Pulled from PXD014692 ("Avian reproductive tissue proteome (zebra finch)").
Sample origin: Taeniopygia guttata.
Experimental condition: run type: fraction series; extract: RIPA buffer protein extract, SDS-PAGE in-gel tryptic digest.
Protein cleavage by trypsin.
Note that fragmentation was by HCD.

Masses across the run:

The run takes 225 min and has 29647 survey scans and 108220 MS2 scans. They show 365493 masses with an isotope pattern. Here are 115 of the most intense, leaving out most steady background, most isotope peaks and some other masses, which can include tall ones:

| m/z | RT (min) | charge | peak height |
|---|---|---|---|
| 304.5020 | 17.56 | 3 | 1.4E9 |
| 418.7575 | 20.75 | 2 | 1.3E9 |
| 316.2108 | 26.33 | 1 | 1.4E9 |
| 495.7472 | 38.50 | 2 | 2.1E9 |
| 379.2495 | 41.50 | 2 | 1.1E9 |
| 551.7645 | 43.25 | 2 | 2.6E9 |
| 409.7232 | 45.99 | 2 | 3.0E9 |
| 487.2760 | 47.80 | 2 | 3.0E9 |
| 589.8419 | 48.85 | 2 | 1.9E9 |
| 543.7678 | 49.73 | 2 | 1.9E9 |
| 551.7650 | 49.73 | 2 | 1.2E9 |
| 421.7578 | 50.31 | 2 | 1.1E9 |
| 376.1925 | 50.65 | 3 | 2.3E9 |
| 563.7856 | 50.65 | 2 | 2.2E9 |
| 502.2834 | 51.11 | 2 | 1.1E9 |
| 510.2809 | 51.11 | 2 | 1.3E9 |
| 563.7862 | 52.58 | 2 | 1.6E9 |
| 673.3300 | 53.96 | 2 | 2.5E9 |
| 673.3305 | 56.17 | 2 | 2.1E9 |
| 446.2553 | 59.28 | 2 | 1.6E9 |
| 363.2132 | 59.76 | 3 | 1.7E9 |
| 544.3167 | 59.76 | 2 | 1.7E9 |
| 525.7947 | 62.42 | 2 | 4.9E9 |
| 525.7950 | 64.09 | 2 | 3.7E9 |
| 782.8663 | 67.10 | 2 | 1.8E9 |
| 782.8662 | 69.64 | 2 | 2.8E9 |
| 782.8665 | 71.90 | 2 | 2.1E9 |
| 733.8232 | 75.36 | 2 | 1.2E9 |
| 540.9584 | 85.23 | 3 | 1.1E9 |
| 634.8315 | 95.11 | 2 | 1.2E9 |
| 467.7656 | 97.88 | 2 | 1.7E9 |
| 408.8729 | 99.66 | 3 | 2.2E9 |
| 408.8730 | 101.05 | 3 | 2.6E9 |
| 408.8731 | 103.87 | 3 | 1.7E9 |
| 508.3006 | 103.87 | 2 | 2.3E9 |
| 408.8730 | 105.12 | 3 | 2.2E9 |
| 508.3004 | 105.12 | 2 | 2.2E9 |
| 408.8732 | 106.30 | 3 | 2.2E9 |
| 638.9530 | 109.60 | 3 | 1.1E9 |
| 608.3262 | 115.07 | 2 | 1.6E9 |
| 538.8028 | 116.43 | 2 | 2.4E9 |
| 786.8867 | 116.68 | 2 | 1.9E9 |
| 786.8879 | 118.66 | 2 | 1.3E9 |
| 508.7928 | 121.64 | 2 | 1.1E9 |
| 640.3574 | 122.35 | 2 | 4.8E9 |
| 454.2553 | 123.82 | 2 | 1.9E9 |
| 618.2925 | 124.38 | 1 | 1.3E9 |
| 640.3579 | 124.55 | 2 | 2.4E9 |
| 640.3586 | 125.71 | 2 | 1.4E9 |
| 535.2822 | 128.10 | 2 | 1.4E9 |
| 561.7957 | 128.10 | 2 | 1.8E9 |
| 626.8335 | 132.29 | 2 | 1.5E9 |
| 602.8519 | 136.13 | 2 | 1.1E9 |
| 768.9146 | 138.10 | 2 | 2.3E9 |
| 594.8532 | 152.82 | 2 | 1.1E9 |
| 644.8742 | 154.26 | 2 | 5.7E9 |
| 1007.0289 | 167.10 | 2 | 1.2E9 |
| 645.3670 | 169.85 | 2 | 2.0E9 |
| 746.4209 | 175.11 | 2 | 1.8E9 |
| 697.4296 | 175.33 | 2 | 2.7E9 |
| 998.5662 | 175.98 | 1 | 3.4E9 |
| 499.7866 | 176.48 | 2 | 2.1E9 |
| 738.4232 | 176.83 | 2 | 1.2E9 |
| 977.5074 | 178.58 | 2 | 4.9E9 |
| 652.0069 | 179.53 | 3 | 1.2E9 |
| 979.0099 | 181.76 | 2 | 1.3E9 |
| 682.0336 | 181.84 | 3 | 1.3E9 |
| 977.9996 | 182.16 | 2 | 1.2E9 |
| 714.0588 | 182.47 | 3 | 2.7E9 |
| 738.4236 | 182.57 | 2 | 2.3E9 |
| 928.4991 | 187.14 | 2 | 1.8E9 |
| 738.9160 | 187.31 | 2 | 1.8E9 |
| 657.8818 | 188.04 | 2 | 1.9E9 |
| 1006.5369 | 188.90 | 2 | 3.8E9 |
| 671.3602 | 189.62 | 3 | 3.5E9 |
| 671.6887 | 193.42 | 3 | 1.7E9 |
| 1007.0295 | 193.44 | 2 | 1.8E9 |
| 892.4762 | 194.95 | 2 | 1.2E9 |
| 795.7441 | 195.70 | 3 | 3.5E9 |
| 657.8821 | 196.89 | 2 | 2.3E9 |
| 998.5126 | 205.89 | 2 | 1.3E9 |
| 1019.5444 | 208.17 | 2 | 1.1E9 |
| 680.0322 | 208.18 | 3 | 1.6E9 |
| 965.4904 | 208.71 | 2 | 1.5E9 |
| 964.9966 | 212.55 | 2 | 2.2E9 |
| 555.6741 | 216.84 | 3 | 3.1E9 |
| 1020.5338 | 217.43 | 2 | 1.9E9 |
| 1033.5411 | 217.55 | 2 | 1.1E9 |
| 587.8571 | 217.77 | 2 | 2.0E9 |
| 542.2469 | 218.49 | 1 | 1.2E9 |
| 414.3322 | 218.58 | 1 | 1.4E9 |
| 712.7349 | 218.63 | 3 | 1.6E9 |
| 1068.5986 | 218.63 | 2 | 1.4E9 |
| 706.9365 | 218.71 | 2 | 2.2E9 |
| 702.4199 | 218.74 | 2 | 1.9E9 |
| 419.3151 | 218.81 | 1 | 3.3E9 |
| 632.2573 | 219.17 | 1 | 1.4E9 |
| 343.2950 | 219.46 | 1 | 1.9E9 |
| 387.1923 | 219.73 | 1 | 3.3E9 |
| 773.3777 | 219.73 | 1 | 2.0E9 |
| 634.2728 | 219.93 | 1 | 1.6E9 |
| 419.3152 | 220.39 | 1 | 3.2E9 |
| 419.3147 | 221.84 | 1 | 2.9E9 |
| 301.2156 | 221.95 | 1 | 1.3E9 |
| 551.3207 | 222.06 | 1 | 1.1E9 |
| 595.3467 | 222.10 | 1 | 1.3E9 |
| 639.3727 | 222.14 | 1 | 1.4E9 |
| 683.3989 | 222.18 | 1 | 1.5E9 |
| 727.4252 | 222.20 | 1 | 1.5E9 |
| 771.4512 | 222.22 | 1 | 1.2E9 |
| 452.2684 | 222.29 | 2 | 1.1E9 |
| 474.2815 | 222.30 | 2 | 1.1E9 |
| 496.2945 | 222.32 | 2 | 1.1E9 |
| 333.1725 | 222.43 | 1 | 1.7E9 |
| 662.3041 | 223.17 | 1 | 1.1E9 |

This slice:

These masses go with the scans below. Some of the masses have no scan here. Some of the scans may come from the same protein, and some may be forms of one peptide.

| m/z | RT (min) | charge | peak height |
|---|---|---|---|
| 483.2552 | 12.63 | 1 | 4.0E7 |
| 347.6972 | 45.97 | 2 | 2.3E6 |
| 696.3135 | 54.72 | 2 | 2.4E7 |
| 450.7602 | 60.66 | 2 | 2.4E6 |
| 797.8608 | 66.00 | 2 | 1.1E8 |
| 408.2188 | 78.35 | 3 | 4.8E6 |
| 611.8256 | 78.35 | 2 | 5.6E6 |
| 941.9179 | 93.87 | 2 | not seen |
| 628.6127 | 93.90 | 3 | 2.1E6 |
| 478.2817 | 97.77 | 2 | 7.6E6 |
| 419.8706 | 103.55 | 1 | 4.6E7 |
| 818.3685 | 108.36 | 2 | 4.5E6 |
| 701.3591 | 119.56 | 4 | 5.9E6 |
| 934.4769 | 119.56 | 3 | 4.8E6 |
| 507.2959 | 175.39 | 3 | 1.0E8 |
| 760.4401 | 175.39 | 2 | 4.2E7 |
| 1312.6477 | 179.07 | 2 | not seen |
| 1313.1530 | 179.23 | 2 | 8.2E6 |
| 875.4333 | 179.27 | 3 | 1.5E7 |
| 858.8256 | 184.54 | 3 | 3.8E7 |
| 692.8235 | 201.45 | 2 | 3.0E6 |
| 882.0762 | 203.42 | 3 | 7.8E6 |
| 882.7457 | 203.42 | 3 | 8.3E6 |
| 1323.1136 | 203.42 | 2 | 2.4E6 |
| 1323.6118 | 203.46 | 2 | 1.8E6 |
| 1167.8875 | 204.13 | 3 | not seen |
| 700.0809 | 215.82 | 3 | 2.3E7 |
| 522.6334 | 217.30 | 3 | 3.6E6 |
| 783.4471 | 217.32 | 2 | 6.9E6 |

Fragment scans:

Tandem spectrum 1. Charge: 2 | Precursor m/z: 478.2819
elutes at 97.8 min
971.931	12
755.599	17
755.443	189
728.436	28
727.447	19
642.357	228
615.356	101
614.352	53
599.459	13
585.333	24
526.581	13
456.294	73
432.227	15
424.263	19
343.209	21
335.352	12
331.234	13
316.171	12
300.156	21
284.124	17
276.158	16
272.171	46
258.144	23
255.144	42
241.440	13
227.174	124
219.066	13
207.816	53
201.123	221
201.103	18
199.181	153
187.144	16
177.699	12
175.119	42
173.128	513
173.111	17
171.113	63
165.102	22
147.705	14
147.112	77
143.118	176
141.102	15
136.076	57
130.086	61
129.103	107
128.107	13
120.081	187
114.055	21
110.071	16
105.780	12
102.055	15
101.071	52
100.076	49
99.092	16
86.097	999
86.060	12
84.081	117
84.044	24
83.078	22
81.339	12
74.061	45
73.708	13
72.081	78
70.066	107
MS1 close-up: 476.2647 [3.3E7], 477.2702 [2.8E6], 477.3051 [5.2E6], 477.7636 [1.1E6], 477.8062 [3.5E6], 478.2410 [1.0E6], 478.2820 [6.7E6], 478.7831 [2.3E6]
Best hit: SILGELAPR
Est. probability: 0.99
From: COMM domain containing 2 (COMMD2, H0ZMD9)
Annotated peaks: y1 (175.12); y2 (272.17); y3 (343.21); y4 (456.29); y5 (585.33); y6 (642.36); y7 (755.44); b2 (201.12); y2-NH3 (255.14); a2 (173.13); int LG-CO (143.12); int LG (171.11); int IL-CO (199.18); int IL (227.17); int LGE (300.16); Imm-P (70.07); Imm-E-H2O (84.04); Imm-L/I (86.10); Imm-E (102.06)

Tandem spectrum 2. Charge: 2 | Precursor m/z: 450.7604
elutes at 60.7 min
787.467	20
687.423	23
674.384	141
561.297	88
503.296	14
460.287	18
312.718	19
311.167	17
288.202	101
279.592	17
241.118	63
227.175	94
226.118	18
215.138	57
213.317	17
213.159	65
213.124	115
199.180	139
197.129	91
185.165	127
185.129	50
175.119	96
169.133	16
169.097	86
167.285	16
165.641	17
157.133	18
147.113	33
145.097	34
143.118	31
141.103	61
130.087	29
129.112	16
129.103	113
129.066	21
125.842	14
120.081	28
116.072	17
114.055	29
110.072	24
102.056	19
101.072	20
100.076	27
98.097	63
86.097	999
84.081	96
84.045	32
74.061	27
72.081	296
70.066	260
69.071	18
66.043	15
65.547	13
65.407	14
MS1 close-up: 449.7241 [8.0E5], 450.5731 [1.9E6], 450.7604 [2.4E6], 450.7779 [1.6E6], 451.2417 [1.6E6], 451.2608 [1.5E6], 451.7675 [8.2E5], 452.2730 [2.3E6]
Best hit: no reliable match

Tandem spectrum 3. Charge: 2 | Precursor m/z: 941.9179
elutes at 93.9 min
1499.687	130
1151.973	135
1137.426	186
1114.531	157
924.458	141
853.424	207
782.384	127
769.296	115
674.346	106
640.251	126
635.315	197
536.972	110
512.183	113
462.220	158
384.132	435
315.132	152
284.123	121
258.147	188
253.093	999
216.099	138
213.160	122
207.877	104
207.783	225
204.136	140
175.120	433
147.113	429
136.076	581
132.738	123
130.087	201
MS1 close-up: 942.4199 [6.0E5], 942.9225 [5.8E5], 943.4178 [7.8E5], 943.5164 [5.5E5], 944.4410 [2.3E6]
Best hit: DHMQQENFAFSC(cam)LQK
Est. probability: 0.99
From: Ovotransferrin (TF, H0Z885)
Annotated peaks: y1 (147.11); y5 (635.32); y6 (782.38); y7 (853.42); y9 (1114.53); y12 (1499.69); b2 (253.09); b3 (384.13); b4 (512.18); b5 (640.25); b6 (769.30); y1-NH3 (130.09); y2-NH3 (258.15)

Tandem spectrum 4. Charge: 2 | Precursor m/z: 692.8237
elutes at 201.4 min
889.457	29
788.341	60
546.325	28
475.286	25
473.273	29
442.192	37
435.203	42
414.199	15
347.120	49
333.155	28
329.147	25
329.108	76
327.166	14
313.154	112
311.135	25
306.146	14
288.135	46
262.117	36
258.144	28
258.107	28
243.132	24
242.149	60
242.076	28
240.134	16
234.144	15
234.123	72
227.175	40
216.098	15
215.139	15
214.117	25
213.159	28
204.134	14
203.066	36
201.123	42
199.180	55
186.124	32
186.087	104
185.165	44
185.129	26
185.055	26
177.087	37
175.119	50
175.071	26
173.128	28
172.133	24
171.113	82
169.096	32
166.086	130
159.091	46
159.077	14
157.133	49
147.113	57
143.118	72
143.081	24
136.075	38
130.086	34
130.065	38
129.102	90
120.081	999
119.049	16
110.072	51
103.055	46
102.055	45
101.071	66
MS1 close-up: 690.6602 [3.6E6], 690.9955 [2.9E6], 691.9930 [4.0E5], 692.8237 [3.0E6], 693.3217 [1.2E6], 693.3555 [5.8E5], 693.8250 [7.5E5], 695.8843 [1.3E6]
Best hit: DSGSIEQAVANFF
Est. probability: 0.80
From: Ovotransferrin (TF, H0Z885), if the peptide is right
Annotated peaks: y1 (166.09); y2 (313.15); b2 (203.07); b4 (347.12); b8 (788.34); b2-H2O (185.06); b3-H2O (242.08); b4-H2O (329.11); b5-H2O (442.19); a2 (175.07); int AV-CO (143.12); int AV (171.11); int SI-CO (173.13); int AN (186.09); int SI (201.12); int IE-CO (215.14); int NF-CO (234.12); int GSI-H2O (240.13); int AVA (242.15); int IE (243.13); int EQ (258.11); int GSI (258.14); int NF (262.12); int EQA-H2O (311.14); int EQA (329.15); int ANF (333.16); Imm-Q (101.07); Imm-E (102.06); Imm-F (120.08)

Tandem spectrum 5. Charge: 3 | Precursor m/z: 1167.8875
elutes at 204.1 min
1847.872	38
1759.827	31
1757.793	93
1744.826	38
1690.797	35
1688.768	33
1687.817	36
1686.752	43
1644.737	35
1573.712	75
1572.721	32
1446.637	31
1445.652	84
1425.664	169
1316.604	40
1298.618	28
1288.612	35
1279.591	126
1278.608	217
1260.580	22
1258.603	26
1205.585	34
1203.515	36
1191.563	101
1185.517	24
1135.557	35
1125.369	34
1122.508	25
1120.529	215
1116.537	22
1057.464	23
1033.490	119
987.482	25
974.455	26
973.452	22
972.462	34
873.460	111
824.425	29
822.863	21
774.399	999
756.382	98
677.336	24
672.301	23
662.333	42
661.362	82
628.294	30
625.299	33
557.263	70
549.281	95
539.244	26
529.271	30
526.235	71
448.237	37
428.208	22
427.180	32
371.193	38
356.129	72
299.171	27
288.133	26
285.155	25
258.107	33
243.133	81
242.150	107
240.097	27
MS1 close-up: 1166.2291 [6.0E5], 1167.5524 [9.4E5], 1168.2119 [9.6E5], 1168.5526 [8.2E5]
Best hit: GAIEWDGKDSGSIEQAVANFFSASC(cam)VPGATTEAK isolated at M+1
Est. probability: 0.99
From: Ovotransferrin (TF, H0Z885)
Annotated peaks: y4 (448.24); y5 (549.28); y7 (677.34); y8 (774.40); y9 (873.46); y10 (1033.49); y11 (1120.53); y12 (1191.56); y13 (1278.61); y14 (1425.66); y15 (1572.72); y16 (1686.75); y17 (1757.79); b3 (242.15); b4 (371.19); b5 (557.26); b6 (672.30); b12 (1203.52); b13 (1316.60); b14 (1445.65); b15 (1573.71); b16 (1644.74); b16++ (822.86); y8-H2O (756.38); y13-H2O (1260.58); b12-H2O (1185.52); b13-H2O (1298.62); a5 (529.27); a13 (1288.61); int EQ-H2O (240.10); int IE (243.13); int EQ (258.11); int VAN (285.16); int QAV (299.17); int EQAV (428.21)

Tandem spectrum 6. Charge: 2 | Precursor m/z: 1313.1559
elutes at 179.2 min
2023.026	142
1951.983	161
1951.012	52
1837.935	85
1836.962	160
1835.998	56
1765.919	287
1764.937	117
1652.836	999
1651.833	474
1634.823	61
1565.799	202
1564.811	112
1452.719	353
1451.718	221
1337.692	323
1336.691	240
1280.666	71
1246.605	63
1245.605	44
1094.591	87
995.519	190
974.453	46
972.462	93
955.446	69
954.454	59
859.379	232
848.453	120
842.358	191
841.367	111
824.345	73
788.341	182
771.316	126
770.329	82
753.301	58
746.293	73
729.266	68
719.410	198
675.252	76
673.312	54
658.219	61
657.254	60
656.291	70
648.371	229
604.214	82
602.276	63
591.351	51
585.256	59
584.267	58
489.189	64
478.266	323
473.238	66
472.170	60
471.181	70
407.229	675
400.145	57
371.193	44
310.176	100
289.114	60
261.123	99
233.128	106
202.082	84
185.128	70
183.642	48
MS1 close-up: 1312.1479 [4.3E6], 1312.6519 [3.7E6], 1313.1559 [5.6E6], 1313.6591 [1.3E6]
Best hit: AISNSEADAISLDGGQVFEAGLAPYK isolated at M+2
Est. probability: 0.95
From: Ovotransferrin (TF, H0Z885)
Annotated peaks: y2 (310.18); y3 (407.23); y4 (478.27); y5 (591.35); y6 (648.37); y7 (719.41); y8 (848.45); y9 (995.52); y10 (1094.59); y13 (1336.69); y14 (1451.72); y15 (1564.81); y16 (1651.83); b2 (185.13); b5 (473.24); b6 (602.28); b7 (673.31); b8 (788.34); b9 (859.38); b10 (972.46); y16-NH3 (1634.82); b6-H2O (584.27); b6-NH3 (585.26); b7-NH3 (656.29); b8-H2O (770.33); b8-NH3 (771.32); b9-H2O (841.37); b9-NH3 (842.36); b10-H2O (954.45); b10-NH3 (955.45); int SN (202.08); int PY-CO (233.13); int PY (261.12); int SNS (289.11); int ADAI (371.19); y13 isotope (1337.69); y14 isotope (1452.72); y16 isotope (1652.84)

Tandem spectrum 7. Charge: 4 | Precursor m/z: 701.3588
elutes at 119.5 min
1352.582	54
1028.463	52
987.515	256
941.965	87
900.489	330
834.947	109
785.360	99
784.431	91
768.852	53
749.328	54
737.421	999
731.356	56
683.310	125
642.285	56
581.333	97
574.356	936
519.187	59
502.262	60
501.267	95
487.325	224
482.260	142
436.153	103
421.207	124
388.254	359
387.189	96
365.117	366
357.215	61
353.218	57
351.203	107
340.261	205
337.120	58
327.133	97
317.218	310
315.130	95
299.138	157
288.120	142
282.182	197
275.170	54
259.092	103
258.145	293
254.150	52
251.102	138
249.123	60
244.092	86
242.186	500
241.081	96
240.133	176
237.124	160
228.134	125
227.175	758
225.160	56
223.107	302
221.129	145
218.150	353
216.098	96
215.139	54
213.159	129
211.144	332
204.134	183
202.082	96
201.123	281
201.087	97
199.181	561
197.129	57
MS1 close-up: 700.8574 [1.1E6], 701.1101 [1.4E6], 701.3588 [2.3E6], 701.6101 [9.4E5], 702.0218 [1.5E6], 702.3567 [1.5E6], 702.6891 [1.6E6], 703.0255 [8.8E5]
Best hit: LKPIAAEVYEHSEGSTTSYYSVAVAK isolated at M+2
Est. probability: 0.90
From: Ovotransferrin (TF, H0Z885)
Annotated peaks: y2 (218.15); y3 (317.22); y4 (388.25); y5 (487.33); y6 (574.36); y7 (737.42); y8 (900.49); y9 (987.52); b2 (242.19); y2-NH3 (201.12); b2-NH3 (225.16); b7-H2O++ (353.22); b18-H2O++ (941.97); int SVA-H2O (240.13); int SVA (258.15); int PIA (282.18); int SVAV (357.22); int YSVA (421.21); int PIAAE (482.26); int PIAAEV (581.33)

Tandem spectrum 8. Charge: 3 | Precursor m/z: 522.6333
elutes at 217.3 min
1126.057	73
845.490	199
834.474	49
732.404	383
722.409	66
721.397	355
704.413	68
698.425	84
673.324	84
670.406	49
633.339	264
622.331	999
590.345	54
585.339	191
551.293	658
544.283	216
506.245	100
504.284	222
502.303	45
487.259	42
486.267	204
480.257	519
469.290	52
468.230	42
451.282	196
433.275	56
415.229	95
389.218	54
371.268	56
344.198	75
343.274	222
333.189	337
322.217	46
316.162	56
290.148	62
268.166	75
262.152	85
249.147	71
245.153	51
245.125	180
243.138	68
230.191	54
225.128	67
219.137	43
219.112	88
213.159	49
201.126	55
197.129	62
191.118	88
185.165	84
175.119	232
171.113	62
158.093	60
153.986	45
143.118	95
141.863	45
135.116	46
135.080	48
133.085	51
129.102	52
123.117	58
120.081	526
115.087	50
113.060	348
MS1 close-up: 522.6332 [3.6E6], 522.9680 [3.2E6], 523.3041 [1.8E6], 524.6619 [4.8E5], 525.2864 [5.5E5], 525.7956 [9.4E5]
Best hit: FPVAFAVLVAAFASR
Est. probability: 0.99
From: Esterase OVCA2 (OVCA2, A0A674HS48)
Annotated peaks: y1 (175.12); y2 (262.15); y3 (333.19); y4 (480.26); y5 (551.29); y6 (622.33); y7 (721.40); y8 (834.47); b2 (245.13); b3 (344.20); b4 (415.23); b6 (633.34); b7 (732.40); b8 (845.49); y1-NH3 (158.09); y3-NH3 (316.16); b5-H2O (544.28); a7 (704.41); int VA-CO (143.12); int VA (171.11); int VL-CO (185.17); int AF-CO (191.12); int PV (197.13); int VL (213.16); int AF (219.11); int PVA (268.17); int AFA (290.15); int VAFA (389.22); int PVAFA (486.27); int PVAFAV (585.34); Imm-F (120.08)

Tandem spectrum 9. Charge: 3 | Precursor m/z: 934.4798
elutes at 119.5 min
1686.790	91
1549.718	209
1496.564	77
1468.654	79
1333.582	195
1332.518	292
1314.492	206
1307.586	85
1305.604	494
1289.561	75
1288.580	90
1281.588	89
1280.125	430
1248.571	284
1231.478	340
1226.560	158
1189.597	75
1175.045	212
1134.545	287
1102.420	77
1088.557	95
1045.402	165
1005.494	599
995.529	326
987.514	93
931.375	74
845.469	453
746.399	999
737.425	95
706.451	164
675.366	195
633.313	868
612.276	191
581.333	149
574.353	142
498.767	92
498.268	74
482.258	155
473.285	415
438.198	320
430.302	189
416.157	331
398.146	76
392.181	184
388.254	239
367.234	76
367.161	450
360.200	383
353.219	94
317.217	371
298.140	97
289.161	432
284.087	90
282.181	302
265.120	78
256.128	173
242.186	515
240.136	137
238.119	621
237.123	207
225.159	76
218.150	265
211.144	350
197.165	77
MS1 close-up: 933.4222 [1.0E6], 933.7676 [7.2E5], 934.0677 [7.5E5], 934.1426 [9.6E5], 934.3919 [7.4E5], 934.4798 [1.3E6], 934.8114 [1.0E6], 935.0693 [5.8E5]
Best hit: LKPIAAEVYEHSEGSTTSYYSVAVAK isolated at M+1
Est. probability: 0.90
From: Ovotransferrin (TF, H0Z885)
Annotated peaks: y2 (218.15); y3 (317.22); y4 (388.25); y6 (574.35); y7 (737.43); y9 (987.51); y10 (1088.56); y11 (1189.60); y15 (1549.72); y16 (1686.79); y22++ (1175.05); y24++ (1280.13); b2 (242.19); b2-NH3 (225.16); b7-H2O++ (353.22)

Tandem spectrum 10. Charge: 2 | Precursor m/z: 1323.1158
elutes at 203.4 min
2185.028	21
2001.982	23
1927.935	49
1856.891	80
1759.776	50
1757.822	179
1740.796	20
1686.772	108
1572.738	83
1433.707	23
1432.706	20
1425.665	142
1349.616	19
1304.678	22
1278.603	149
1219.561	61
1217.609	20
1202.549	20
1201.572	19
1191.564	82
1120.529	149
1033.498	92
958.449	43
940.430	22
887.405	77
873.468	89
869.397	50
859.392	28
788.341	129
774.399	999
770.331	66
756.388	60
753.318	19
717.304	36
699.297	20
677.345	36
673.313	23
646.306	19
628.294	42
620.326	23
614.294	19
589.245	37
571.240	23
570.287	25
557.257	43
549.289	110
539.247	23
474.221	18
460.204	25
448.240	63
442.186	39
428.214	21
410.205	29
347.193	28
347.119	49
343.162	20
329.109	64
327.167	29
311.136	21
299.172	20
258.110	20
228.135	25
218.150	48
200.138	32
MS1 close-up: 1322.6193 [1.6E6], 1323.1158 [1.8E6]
Best hit: DSGSIEQAVANFFSASC(cam)VPGATTEAK isolated at M+1
Est. probability: 0.99
From: Ovotransferrin (TF, H0Z885)
Annotated peaks: y2 (218.15); y3 (347.19); y4 (448.24); y5 (549.29); y6 (620.33); y7 (677.35); y8 (774.40); y9 (873.47); y10 (1033.50); y11 (1120.53); y12 (1191.56); y13 (1278.60); y14 (1425.67); y15 (1572.74); y16 (1686.77); y17 (1757.82); y18 (1856.89); y19 (1927.94); y21 (2185.03); b4 (347.12); b5 (460.20); b6 (589.25); b7 (717.30); b8 (788.34); b9 (887.41); b10 (958.45); b12 (1219.56); y2-H2O (200.14); y8-H2O (756.39); y17-NH3 (1740.80); b4-H2O (329.11); b6-H2O (571.24); b7-H2O (699.30); b8-H2O (770.33); b9-H2O (869.40); b10-H2O (940.43); b13-NH3 (1349.62); int EQ (258.11); int QAV (299.17); int PGAT (327.17); int EQAV (428.21); int PGATTE (557.26)

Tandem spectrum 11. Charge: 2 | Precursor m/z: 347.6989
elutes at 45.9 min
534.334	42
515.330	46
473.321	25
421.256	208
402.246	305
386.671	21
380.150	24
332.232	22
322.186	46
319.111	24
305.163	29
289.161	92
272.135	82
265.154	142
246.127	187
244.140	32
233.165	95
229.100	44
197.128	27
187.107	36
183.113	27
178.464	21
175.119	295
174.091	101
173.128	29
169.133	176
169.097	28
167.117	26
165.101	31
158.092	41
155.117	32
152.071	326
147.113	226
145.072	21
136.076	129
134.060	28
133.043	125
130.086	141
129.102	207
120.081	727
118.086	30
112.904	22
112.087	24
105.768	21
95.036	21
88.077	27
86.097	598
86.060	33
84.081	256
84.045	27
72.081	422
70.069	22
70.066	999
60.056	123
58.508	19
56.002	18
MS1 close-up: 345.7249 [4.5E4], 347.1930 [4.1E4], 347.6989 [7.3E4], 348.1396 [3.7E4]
Best hit: not identified

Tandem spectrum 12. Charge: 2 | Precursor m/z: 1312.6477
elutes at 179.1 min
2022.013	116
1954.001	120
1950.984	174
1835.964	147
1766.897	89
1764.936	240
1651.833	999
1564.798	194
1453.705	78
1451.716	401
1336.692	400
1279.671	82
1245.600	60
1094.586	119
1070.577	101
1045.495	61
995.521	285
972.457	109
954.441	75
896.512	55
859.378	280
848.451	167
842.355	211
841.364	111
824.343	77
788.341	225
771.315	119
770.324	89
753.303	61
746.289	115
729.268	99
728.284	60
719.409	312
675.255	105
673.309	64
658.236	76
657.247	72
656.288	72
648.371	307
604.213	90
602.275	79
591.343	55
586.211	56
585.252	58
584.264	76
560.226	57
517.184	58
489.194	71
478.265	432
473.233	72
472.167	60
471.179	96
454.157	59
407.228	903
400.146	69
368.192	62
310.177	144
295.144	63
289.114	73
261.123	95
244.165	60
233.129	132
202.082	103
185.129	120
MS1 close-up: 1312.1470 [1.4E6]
Best hit: AISNSEADAISLDGGQVFEAGLAPYK isolated at M+1
Est. probability: 0.99
From: Ovotransferrin (TF, H0Z885)
Annotated peaks: y2 (310.18); y3 (407.23); y4 (478.27); y5 (591.34); y6 (648.37); y7 (719.41); y8 (848.45); y9 (995.52); y10 (1094.59); y12 (1279.67); y13 (1336.69); y14 (1451.72); y15 (1564.80); y16 (1651.83); y18 (1835.96); y19 (1950.98); y20 (2022.01); b2 (185.13); b5 (473.23); b6 (602.28); b7 (673.31); b8 (788.34); b9 (859.38); b10 (972.46); b4-H2O (368.19); b6-H2O (584.26); b6-NH3 (585.25); b7-NH3 (656.29); b8-H2O (770.32); b8-NH3 (771.32); b9-H2O (841.36); b9-NH3 (842.36); b10-H2O (954.44); a3 (244.17); int SN (202.08); int PY-CO (233.13); int PY (261.12); int SNS (289.11)

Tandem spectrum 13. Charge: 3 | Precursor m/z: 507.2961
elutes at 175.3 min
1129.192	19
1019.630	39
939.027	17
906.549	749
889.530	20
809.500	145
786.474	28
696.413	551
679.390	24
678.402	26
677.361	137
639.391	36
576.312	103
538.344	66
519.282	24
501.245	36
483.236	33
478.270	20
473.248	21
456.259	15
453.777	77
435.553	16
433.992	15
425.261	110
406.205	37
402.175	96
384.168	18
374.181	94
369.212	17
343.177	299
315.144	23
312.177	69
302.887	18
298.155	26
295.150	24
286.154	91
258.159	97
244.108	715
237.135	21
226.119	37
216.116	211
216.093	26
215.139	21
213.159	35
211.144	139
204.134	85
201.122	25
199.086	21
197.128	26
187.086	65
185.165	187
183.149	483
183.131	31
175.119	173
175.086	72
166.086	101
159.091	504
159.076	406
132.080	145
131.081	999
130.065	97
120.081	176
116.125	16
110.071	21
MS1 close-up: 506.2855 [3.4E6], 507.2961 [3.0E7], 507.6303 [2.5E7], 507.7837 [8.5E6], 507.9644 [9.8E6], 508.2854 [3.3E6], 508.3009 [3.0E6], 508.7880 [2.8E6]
Best hit: SAGWVIPIGTLIHR
Est. probability: 0.99
From: Ovotransferrin (TF, H0Z885)
Annotated peaks: y1 (175.12); y2 (312.18); y3 (425.26); y4 (538.34); y5 (639.39); y6 (696.41); y7 (809.50); y8 (906.55); y8++ (453.78); y9 (1019.63); b2 (159.08); b4 (402.18); b5 (501.25); y2-NH3 (295.15); y6-H2O (678.40); y6-NH3 (679.39); y8-NH3 (889.53); b4-H2O (384.17); b5-H2O (483.24); a2 (131.08); a4 (374.18); a5 (473.25); int IP-CO (183.15); int VI-CO (185.17); int TL-H2O (197.13); int IP (211.14); int VI (213.16); int TL (215.14); int GW (244.11); int WV-CO (258.16); int WV (286.15); int AGW (315.14); int GWV (343.18); int PIGT (369.21); int GWVI (456.26); Imm-H (110.07); Imm-W (159.09)

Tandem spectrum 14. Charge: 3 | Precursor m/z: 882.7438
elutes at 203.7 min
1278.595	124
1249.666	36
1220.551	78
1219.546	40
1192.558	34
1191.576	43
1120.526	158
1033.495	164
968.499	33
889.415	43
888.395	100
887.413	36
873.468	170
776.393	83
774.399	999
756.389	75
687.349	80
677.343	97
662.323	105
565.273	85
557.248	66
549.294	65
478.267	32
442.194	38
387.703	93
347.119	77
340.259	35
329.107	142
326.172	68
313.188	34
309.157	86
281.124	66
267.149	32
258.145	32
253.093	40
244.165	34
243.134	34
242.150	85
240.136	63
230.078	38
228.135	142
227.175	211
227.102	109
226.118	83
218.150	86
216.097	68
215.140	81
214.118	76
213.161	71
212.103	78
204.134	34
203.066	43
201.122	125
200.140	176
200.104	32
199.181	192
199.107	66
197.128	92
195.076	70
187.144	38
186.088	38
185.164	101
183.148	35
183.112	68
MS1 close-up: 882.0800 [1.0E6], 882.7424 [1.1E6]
Best hit: DSGSIEQAVANFFSASC(cam)VPGATTEAK isolated at M+2
Est. probability: 0.55
Lower-ranked matches: DSGSIEQAVAN(deam)FFSASC(cam)VPGATTEAK isolated at M+1 - 0.25; DSGSIEQ(deam)AVANFFSASC(cam)VPGATTEAK isolated at M+1 - 0.20
Either deamidation, or the instrument picked a heavier isotope.
From: Ovotransferrin (TF, H0Z885)
Annotated peaks for the first candidate: y2 (218.15); y5 (549.29); y7 (677.34); y8 (774.40); y8++ (387.70); y9 (873.47); y10 (1033.50); y11 (1120.53); y12 (1191.58); y13 (1278.60); b2 (203.07); b4 (347.12); b9 (887.41); b12 (1219.55); y2-H2O (200.14); y2-NH3 (201.12); y8-H2O (756.39); b4-H2O (329.11); b5-H2O (442.19); int AN (186.09); int VP (197.13); int QA (200.10); int IE-CO (215.14); int PGA (226.12); int GSI-H2O (240.14); int AVA (242.15); int IE (243.13); int GSI (258.15); b12 isotope (1220.55)

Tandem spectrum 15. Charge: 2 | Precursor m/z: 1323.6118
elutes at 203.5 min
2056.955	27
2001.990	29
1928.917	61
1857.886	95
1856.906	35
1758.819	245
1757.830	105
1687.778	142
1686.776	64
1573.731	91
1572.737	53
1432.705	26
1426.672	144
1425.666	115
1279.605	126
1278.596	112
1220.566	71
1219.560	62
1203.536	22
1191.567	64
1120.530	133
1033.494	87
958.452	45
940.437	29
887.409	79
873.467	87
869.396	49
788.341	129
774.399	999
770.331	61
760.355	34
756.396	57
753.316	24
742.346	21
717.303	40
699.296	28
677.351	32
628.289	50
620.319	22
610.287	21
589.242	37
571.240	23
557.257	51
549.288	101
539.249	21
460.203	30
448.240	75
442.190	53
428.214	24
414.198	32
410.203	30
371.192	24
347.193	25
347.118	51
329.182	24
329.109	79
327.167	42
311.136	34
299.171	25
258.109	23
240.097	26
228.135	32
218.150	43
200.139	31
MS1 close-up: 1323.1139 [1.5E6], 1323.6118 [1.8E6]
Best hit: DSGSIEQAVANFFSASC(cam)VPGATTEAK isolated at M+2
Est. probability: 0.80
Lower-ranked matches: DSGSIEQAVAN(deam)FFSASC(cam)VPGATTEAK isolated at M+1 - 0.20
Either deamidation, or the instrument picked a heavier isotope.
From: Ovotransferrin (TF, H0Z885)
Annotated peaks for the first candidate: y2 (218.15); y3 (347.19); y4 (448.24); y5 (549.29); y6 (620.32); y7 (677.35); y8 (774.40); y9 (873.47); y10 (1033.49); y11 (1120.53); y12 (1191.57); y13 (1278.60); y14 (1425.67); y15 (1572.74); y16 (1686.78); b4 (347.12); b5 (460.20); b6 (589.24); b7 (717.30); b8 (788.34); b9 (887.41); b10 (958.45); b12 (1219.56); y2-H2O (200.14); y3-H2O (329.18); b4-H2O (329.11); b5-H2O (442.19); b6-H2O (571.24); b7-H2O (699.30); b8-H2O (770.33); b9-H2O (869.40); b10-H2O (940.44); int EQ-H2O (240.10); int EQ (258.11); int QAV (299.17); int PGAT (327.17); int IEQ (371.19); int EQAV (428.21); int PGATTE (557.26); b12 isotope (1220.57); y13 isotope (1279.61); y14 isotope (1426.67); y15 isotope (1573.73); y16 isotope (1687.78)

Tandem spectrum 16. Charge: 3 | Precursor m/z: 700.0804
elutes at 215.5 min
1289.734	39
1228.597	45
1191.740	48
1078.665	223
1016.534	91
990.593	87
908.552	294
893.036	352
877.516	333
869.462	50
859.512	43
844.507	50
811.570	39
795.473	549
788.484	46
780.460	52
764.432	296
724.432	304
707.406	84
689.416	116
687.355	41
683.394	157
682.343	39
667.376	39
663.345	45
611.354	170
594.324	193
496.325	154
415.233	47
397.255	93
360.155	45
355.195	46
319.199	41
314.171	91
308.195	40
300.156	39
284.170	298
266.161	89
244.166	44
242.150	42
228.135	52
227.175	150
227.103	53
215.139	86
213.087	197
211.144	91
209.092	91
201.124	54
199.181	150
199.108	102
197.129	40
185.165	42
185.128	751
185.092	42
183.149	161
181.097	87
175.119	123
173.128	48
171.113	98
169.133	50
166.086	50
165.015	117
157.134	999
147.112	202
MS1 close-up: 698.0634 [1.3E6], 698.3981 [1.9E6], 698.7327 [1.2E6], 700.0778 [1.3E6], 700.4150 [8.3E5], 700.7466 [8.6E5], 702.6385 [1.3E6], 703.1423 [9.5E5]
Best hit: ALEPPLGSAALGLLALDVLHK
Est. probability: 0.99
From: Glucose-6-phosphatase (G6PC3, A0A674GDD8)
Annotated peaks: y1 (147.11); y2 (284.17); y3 (397.26); y4 (496.33); y5 (611.35); y6 (724.43); y7 (795.47); y8 (908.55); y10 (1078.67); y11 (1191.74); y17++ (844.51); y18++ (893.04); b2 (185.13); b3 (314.17); y2-H2O (266.16); y5-NH3 (594.32); y6-NH3 (707.41); a2 (157.13); int LG (171.11); int PL-CO (183.15); int EP-CO (199.11); int LL-CO (199.18); int EP-H2O (209.09); int PL (211.14); int EP (227.10); int LL (227.18); int ALG (242.15); int ALD (300.16); int PPL (308.20); int PLGS (355.20)

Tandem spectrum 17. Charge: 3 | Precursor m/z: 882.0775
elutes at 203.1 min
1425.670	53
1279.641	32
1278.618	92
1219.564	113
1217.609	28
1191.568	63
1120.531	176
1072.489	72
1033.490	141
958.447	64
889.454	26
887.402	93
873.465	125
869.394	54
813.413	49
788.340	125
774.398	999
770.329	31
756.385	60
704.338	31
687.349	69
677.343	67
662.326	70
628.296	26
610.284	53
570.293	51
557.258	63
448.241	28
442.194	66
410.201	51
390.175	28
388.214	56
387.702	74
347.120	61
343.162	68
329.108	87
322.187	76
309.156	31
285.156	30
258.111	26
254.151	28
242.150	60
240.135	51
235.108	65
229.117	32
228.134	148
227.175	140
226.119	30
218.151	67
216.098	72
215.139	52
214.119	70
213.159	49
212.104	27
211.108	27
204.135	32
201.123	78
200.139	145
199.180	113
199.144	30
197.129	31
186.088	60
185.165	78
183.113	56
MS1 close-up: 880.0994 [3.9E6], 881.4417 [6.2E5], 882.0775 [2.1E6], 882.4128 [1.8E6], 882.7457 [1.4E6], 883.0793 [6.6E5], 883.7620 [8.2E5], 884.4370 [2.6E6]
Best hit: DSGSIEQAVANFFSASC(cam)VPGATTEAK
Est. probability: 0.99
From: Ovotransferrin (TF, H0Z885)
Annotated peaks: y2 (218.15); y4 (448.24); y7 (677.34); y8 (774.40); y8++ (387.70); y9 (873.47); y10 (1033.49); y11 (1120.53); y12 (1191.57); y13 (1278.62); y14 (1425.67); b4 (347.12); b8 (788.34); b9 (887.40); b10 (958.45); b11 (1072.49); b12 (1219.56); y2-H2O (200.14); y2-NH3 (201.12); y8-H2O (756.39); y14-H2O++ (704.34); b4-H2O (329.11); b5-H2O (442.19); b8-H2O (770.33); b9-H2O (869.39); int AN (186.09); int VP (197.13); int PGA (226.12); int FS (235.11); int AVA (242.15); int VPG (254.15); int EQ (258.11); int VAN (285.16); int PGATTE (557.26)

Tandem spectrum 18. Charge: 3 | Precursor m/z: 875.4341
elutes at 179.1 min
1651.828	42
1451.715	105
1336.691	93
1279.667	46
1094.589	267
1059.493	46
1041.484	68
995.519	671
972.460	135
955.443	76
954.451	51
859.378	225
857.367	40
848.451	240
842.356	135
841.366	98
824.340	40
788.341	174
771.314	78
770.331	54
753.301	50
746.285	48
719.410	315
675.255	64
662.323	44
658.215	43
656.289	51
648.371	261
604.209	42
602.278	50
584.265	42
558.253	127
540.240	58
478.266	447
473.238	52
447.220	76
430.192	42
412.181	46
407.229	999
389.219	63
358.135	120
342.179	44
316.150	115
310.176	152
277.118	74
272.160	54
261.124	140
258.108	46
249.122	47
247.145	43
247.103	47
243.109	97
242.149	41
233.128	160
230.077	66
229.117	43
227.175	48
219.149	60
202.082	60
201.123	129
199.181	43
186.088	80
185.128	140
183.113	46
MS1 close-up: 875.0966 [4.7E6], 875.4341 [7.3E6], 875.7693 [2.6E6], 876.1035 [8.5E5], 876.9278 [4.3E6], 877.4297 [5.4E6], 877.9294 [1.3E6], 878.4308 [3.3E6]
Best hit: AISNSEADAISLDGGQVFEAGLAPYK isolated at M+1
Est. probability: 0.99
From: Ovotransferrin (TF, H0Z885)
Annotated peaks: y2 (310.18); y3 (407.23); y4 (478.27); y6 (648.37); y7 (719.41); y8 (848.45); y9 (995.52); y10 (1094.59); y12 (1279.67); y13 (1336.69); y14 (1451.72); y16 (1651.83); b2 (185.13); b3 (272.16); b5 (473.24); b6 (602.28); b8 (788.34); b9 (859.38); b10 (972.46); b11 (1059.49); y3-H2O (389.22); b6-H2O (584.27); b7-NH3 (656.29); b8-H2O (770.33); b8-NH3 (771.31); b9-H2O (841.37); b9-NH3 (842.36); b10-H2O (954.45); b10-NH3 (955.44); b11-H2O (1041.48); int IS-H2O (183.11); int GQ (186.09); int IS (201.12); int SN (202.08); int VF-CO (219.15); int LD (229.12); int DGG (230.08); int PY-CO (233.13); int AGL (242.15); int GGQ (243.11); int VF (247.15); int FE-CO (249.12); int ADA (258.11); int PY (261.12); int FE (277.12); int SLD (316.15); int GGQV (342.18); int DGGQ (358.14)

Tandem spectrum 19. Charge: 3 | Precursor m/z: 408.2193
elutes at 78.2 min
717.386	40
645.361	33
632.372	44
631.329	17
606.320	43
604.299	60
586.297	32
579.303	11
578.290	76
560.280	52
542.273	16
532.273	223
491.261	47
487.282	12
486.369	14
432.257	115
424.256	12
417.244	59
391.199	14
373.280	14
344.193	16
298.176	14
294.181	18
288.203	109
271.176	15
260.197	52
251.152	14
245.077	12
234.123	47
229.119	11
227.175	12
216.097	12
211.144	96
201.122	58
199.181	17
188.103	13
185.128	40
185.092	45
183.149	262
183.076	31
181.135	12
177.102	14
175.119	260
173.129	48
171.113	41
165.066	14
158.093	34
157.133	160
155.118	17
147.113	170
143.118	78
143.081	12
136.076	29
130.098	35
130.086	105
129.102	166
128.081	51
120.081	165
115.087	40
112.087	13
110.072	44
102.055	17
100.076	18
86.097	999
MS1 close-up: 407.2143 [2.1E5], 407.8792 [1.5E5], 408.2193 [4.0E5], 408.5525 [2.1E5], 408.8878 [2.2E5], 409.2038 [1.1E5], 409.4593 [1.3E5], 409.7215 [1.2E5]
Best hit: KGTGFSIDELR
Est. probability: 0.99
From: Ovotransferrin (TF, H0Z885)
Annotated peaks: y1 (175.12); y2 (288.20); y3 (417.24); y4 (532.27); y5 (645.36); b4 (344.19); b5 (491.26); b6 (578.29); y1-NH3 (158.09); y2-NH3 (271.18); b6-H2O (560.28); int SI-CO (173.13); int SI (201.12); int GTG (216.10); int ID (229.12); int DE (245.08); Imm-L/I (86.10); Imm-E (102.06); Imm-R-NH3 (112.09); Imm-F (120.08)

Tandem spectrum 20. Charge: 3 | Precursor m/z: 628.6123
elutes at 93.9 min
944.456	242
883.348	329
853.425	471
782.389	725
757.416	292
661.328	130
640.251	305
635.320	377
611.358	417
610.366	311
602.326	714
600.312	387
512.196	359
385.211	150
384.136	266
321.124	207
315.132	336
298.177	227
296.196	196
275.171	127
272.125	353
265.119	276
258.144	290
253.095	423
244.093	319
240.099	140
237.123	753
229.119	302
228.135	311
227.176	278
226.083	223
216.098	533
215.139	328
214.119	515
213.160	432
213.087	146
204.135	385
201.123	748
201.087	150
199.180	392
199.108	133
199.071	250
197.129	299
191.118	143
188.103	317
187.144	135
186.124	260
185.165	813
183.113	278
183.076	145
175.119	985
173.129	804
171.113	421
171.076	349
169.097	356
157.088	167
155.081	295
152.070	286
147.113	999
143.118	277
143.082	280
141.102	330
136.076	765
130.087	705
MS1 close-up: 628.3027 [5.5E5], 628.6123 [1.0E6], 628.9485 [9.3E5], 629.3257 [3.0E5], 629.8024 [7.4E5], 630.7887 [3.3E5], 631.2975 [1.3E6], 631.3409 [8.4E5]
Best hit: DHMQQENFAFSC(cam)LQK isolated at M+1
Est. probability: 0.99
From: Ovotransferrin (TF, H0Z885)
Annotated peaks: y1 (147.11); y2 (275.17); y5 (635.32); y6 (782.39); y7 (853.43); b2 (253.10); b3 (384.14); b4 (512.20); b5 (640.25); b7 (883.35); y1-NH3 (130.09); y2-NH3 (258.14)

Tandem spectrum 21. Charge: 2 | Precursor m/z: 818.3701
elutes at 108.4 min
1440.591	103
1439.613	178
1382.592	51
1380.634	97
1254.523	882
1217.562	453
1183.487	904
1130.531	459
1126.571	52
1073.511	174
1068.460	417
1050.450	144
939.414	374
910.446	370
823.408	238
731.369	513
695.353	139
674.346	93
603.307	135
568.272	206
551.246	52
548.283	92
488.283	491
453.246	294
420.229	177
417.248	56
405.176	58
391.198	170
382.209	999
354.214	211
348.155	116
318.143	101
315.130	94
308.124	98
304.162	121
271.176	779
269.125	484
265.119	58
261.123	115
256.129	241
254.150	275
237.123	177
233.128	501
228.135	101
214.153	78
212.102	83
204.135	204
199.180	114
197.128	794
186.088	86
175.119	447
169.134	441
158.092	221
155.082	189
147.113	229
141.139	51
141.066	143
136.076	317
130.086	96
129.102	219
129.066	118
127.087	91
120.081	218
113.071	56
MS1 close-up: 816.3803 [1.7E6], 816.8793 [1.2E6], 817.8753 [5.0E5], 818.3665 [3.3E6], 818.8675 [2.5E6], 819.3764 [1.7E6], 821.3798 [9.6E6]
Best hit: TGPYSGYSGAFQC(cam)LK
Est. probability: 0.90
From: Ovotransferrin (TF, H0Z885)
Annotated peaks: y1 (147.11); y3 (420.23); y4 (548.28); y5 (695.35); y7 (823.41); y8 (910.45); y9 (1073.51); y10 (1130.53); y11 (1217.56); y12 (1380.63); b3 (256.13); y1-H2O (129.10); y1-NH3 (130.09); b2-H2O (141.07); a3 (228.14); int YSG (308.12); int GPY (318.14); int PYS (348.16); int GPYS (405.18); Imm-F (120.08); Imm-Y (136.08)

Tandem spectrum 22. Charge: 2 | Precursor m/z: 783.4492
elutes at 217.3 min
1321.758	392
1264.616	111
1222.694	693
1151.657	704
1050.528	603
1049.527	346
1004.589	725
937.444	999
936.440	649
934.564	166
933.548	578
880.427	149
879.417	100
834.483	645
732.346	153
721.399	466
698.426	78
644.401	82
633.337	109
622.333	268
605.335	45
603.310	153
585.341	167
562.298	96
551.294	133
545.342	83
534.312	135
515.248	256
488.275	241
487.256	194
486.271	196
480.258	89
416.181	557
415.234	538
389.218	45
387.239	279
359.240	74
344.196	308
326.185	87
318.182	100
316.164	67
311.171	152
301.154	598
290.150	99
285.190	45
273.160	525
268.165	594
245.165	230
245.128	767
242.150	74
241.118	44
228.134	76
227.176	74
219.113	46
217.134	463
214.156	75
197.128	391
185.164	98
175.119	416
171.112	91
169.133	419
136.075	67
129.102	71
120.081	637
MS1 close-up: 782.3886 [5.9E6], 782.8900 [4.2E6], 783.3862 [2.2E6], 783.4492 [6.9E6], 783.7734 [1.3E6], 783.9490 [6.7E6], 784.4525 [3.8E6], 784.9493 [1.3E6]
Same neutral mass as scan 8, in a different charge state and at about the same time. Recurring here: that scan's b4, b6, y1, y4, y5, y6, y7 and y8.
Best hit: FPVAFAVLVAAFASR
Est. probability: 0.99
From: Esterase OVCA2 (OVCA2, A0A674HS48)
Annotated peaks: y1 (175.12); y4 (480.26); y5 (551.29); y6 (622.33); y7 (721.40); y8 (834.48); y9 (933.55); y10 (1004.59); y11 (1151.66); y12 (1222.69); y13 (1321.76); b2 (245.13); b3 (344.20); b4 (415.23); b5 (562.30); b6 (633.34); y3-NH3 (316.16); b3-H2O (326.19); a2 (217.13); a4 (387.24); int PV-CO (169.13); int VA (171.11); int PV (197.13); int AF (219.11); int VAA (242.15); int PVA (268.17); int AFA (290.15); int VAF (318.18); int VAFA (389.22); int PVAFA (486.27); int PVAFAV (585.34); Imm-F (120.08)

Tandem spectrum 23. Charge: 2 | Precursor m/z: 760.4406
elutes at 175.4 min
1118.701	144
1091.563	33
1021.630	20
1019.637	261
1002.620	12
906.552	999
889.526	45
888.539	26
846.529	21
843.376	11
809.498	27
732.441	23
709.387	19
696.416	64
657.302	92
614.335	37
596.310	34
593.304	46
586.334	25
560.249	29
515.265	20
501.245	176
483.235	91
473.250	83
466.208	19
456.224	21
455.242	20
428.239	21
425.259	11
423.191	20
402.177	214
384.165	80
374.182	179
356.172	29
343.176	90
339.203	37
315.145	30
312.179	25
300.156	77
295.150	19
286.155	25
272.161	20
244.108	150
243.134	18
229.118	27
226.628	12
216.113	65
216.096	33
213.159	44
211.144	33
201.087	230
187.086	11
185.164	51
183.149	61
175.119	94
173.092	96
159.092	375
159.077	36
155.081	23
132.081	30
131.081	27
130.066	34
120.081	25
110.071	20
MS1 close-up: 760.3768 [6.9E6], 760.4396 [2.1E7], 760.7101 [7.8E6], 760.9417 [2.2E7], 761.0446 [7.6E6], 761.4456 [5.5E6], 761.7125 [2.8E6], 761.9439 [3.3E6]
Same neutral mass as scan 13, in a different charge state and at about the same time. Shared peaks include that scan's b5, y1, y2, y3, y6, y7, y8 and y9.
Best hit: SAGWVIPIGTLIHR
Est. probability: 0.99
From: Ovotransferrin (TF, H0Z885)
Annotated peaks: y1 (175.12); y2 (312.18); y3 (425.26); y6 (696.42); y7 (809.50); y8 (906.55); y9 (1019.64); y10 (1118.70); b2 (159.08); b3 (216.10); b4 (402.18); b5 (501.25); b6 (614.34); y2-NH3 (295.15); y8-H2O (888.54); y8-NH3 (889.53); y9-NH3 (1002.62); b4-H2O (384.17); b5-H2O (483.24); b6-H2O (596.31); a2 (131.08); a4 (374.18); a5 (473.25); a6 (586.33); int IP-CO (183.15); int VI-CO (185.16); int IP (211.14); int VI (213.16); int GW-CO (216.11); int GW (244.11); int IGT (272.16); int WV (286.16); int AGW (315.15); int GWV (343.18); Imm-H (110.07); Imm-W (159.09)

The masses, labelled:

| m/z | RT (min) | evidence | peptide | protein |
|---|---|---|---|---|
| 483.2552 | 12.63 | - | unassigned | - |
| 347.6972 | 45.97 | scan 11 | unassigned | - |
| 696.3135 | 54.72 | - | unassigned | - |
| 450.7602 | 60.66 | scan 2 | unassigned | - |
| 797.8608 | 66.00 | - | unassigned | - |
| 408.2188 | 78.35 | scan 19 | KGTGFSIDELR | Ovotransferrin (H0Z885) |
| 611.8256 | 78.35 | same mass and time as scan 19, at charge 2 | KGTGFSIDELR | Ovotransferrin (H0Z885) |
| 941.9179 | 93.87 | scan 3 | DHMQQENFAFSC(cam)LQK | Ovotransferrin (H0Z885) |
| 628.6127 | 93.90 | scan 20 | DHMQQENFAFSC(cam)LQK isolated at M+1 | Ovotransferrin (H0Z885) |
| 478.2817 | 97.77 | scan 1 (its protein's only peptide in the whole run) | SILGELAPR | COMMD2 (rests on one peptide) |
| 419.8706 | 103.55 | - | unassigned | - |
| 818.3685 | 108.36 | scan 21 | TGPYSGYSGAFQC(cam)LK | Ovotransferrin (H0Z885) |
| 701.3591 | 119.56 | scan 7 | LKPIAAEVYEHSEGSTTSYYSVAVAK isolated at M+2 | Ovotransferrin (H0Z885) |
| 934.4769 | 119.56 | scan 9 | LKPIAAEVYEHSEGSTTSYYSVAVAK isolated at M+1 | Ovotransferrin (H0Z885) |
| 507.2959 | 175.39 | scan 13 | SAGWVIPIGTLIHR | Ovotransferrin (H0Z885) |
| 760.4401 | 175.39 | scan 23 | SAGWVIPIGTLIHR | Ovotransferrin (H0Z885) |
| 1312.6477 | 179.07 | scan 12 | AISNSEADAISLDGGQVFEAGLAPYK isolated at M+1 | Ovotransferrin (H0Z885) |
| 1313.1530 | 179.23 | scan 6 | AISNSEADAISLDGGQVFEAGLAPYK isolated at M+2 | Ovotransferrin (H0Z885) |
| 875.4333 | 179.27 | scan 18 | AISNSEADAISLDGGQVFEAGLAPYK isolated at M+1 | Ovotransferrin (H0Z885) |
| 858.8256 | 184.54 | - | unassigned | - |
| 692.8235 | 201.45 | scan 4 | DSGSIEQAVANFF (uncertain) | Ovotransferrin (H0Z885), if the peptide is right |
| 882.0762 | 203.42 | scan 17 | DSGSIEQAVANFFSASC(cam)VPGATTEAK | Ovotransferrin (H0Z885) |
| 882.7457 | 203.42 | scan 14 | DSGSIEQAVANFFSASC(cam)VPGATTEAK isolated at M+2 (uncertain) | Ovotransferrin (H0Z885) |
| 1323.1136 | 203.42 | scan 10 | DSGSIEQAVANFFSASC(cam)VPGATTEAK isolated at M+1 | Ovotransferrin (H0Z885) |
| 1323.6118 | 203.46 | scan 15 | DSGSIEQAVANFFSASC(cam)VPGATTEAK isolated at M+2 (uncertain) | Ovotransferrin (H0Z885) |
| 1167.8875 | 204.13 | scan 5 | GAIEWDGKDSGSIEQAVANFFSASC(cam)VPGATTEAK isolated at M+1 | Ovotransferrin (H0Z885) |
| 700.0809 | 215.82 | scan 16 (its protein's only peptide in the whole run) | ALEPPLGSAALGLLALDVLHK | G6PC3 (rests on one peptide) |
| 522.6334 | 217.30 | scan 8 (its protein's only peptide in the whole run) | FPVAFAVLVAAFASR | OVCA2 (rests on one peptide) |
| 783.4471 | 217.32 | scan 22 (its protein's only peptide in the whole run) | FPVAFAVLVAAFASR | OVCA2 (rests on one peptide) |

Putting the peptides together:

- Scans 3, 5, 6, 7, 9, 10, 12, 13, 14, 15, 17, 18, 19, 20, 21 and 23: 8 peptides of Ovotransferrin (TF, H0Z885). These scans cover residues 44-58, 67-129, 141-188 and 204-218 of its 705 residues. Scan 4 may belong here too.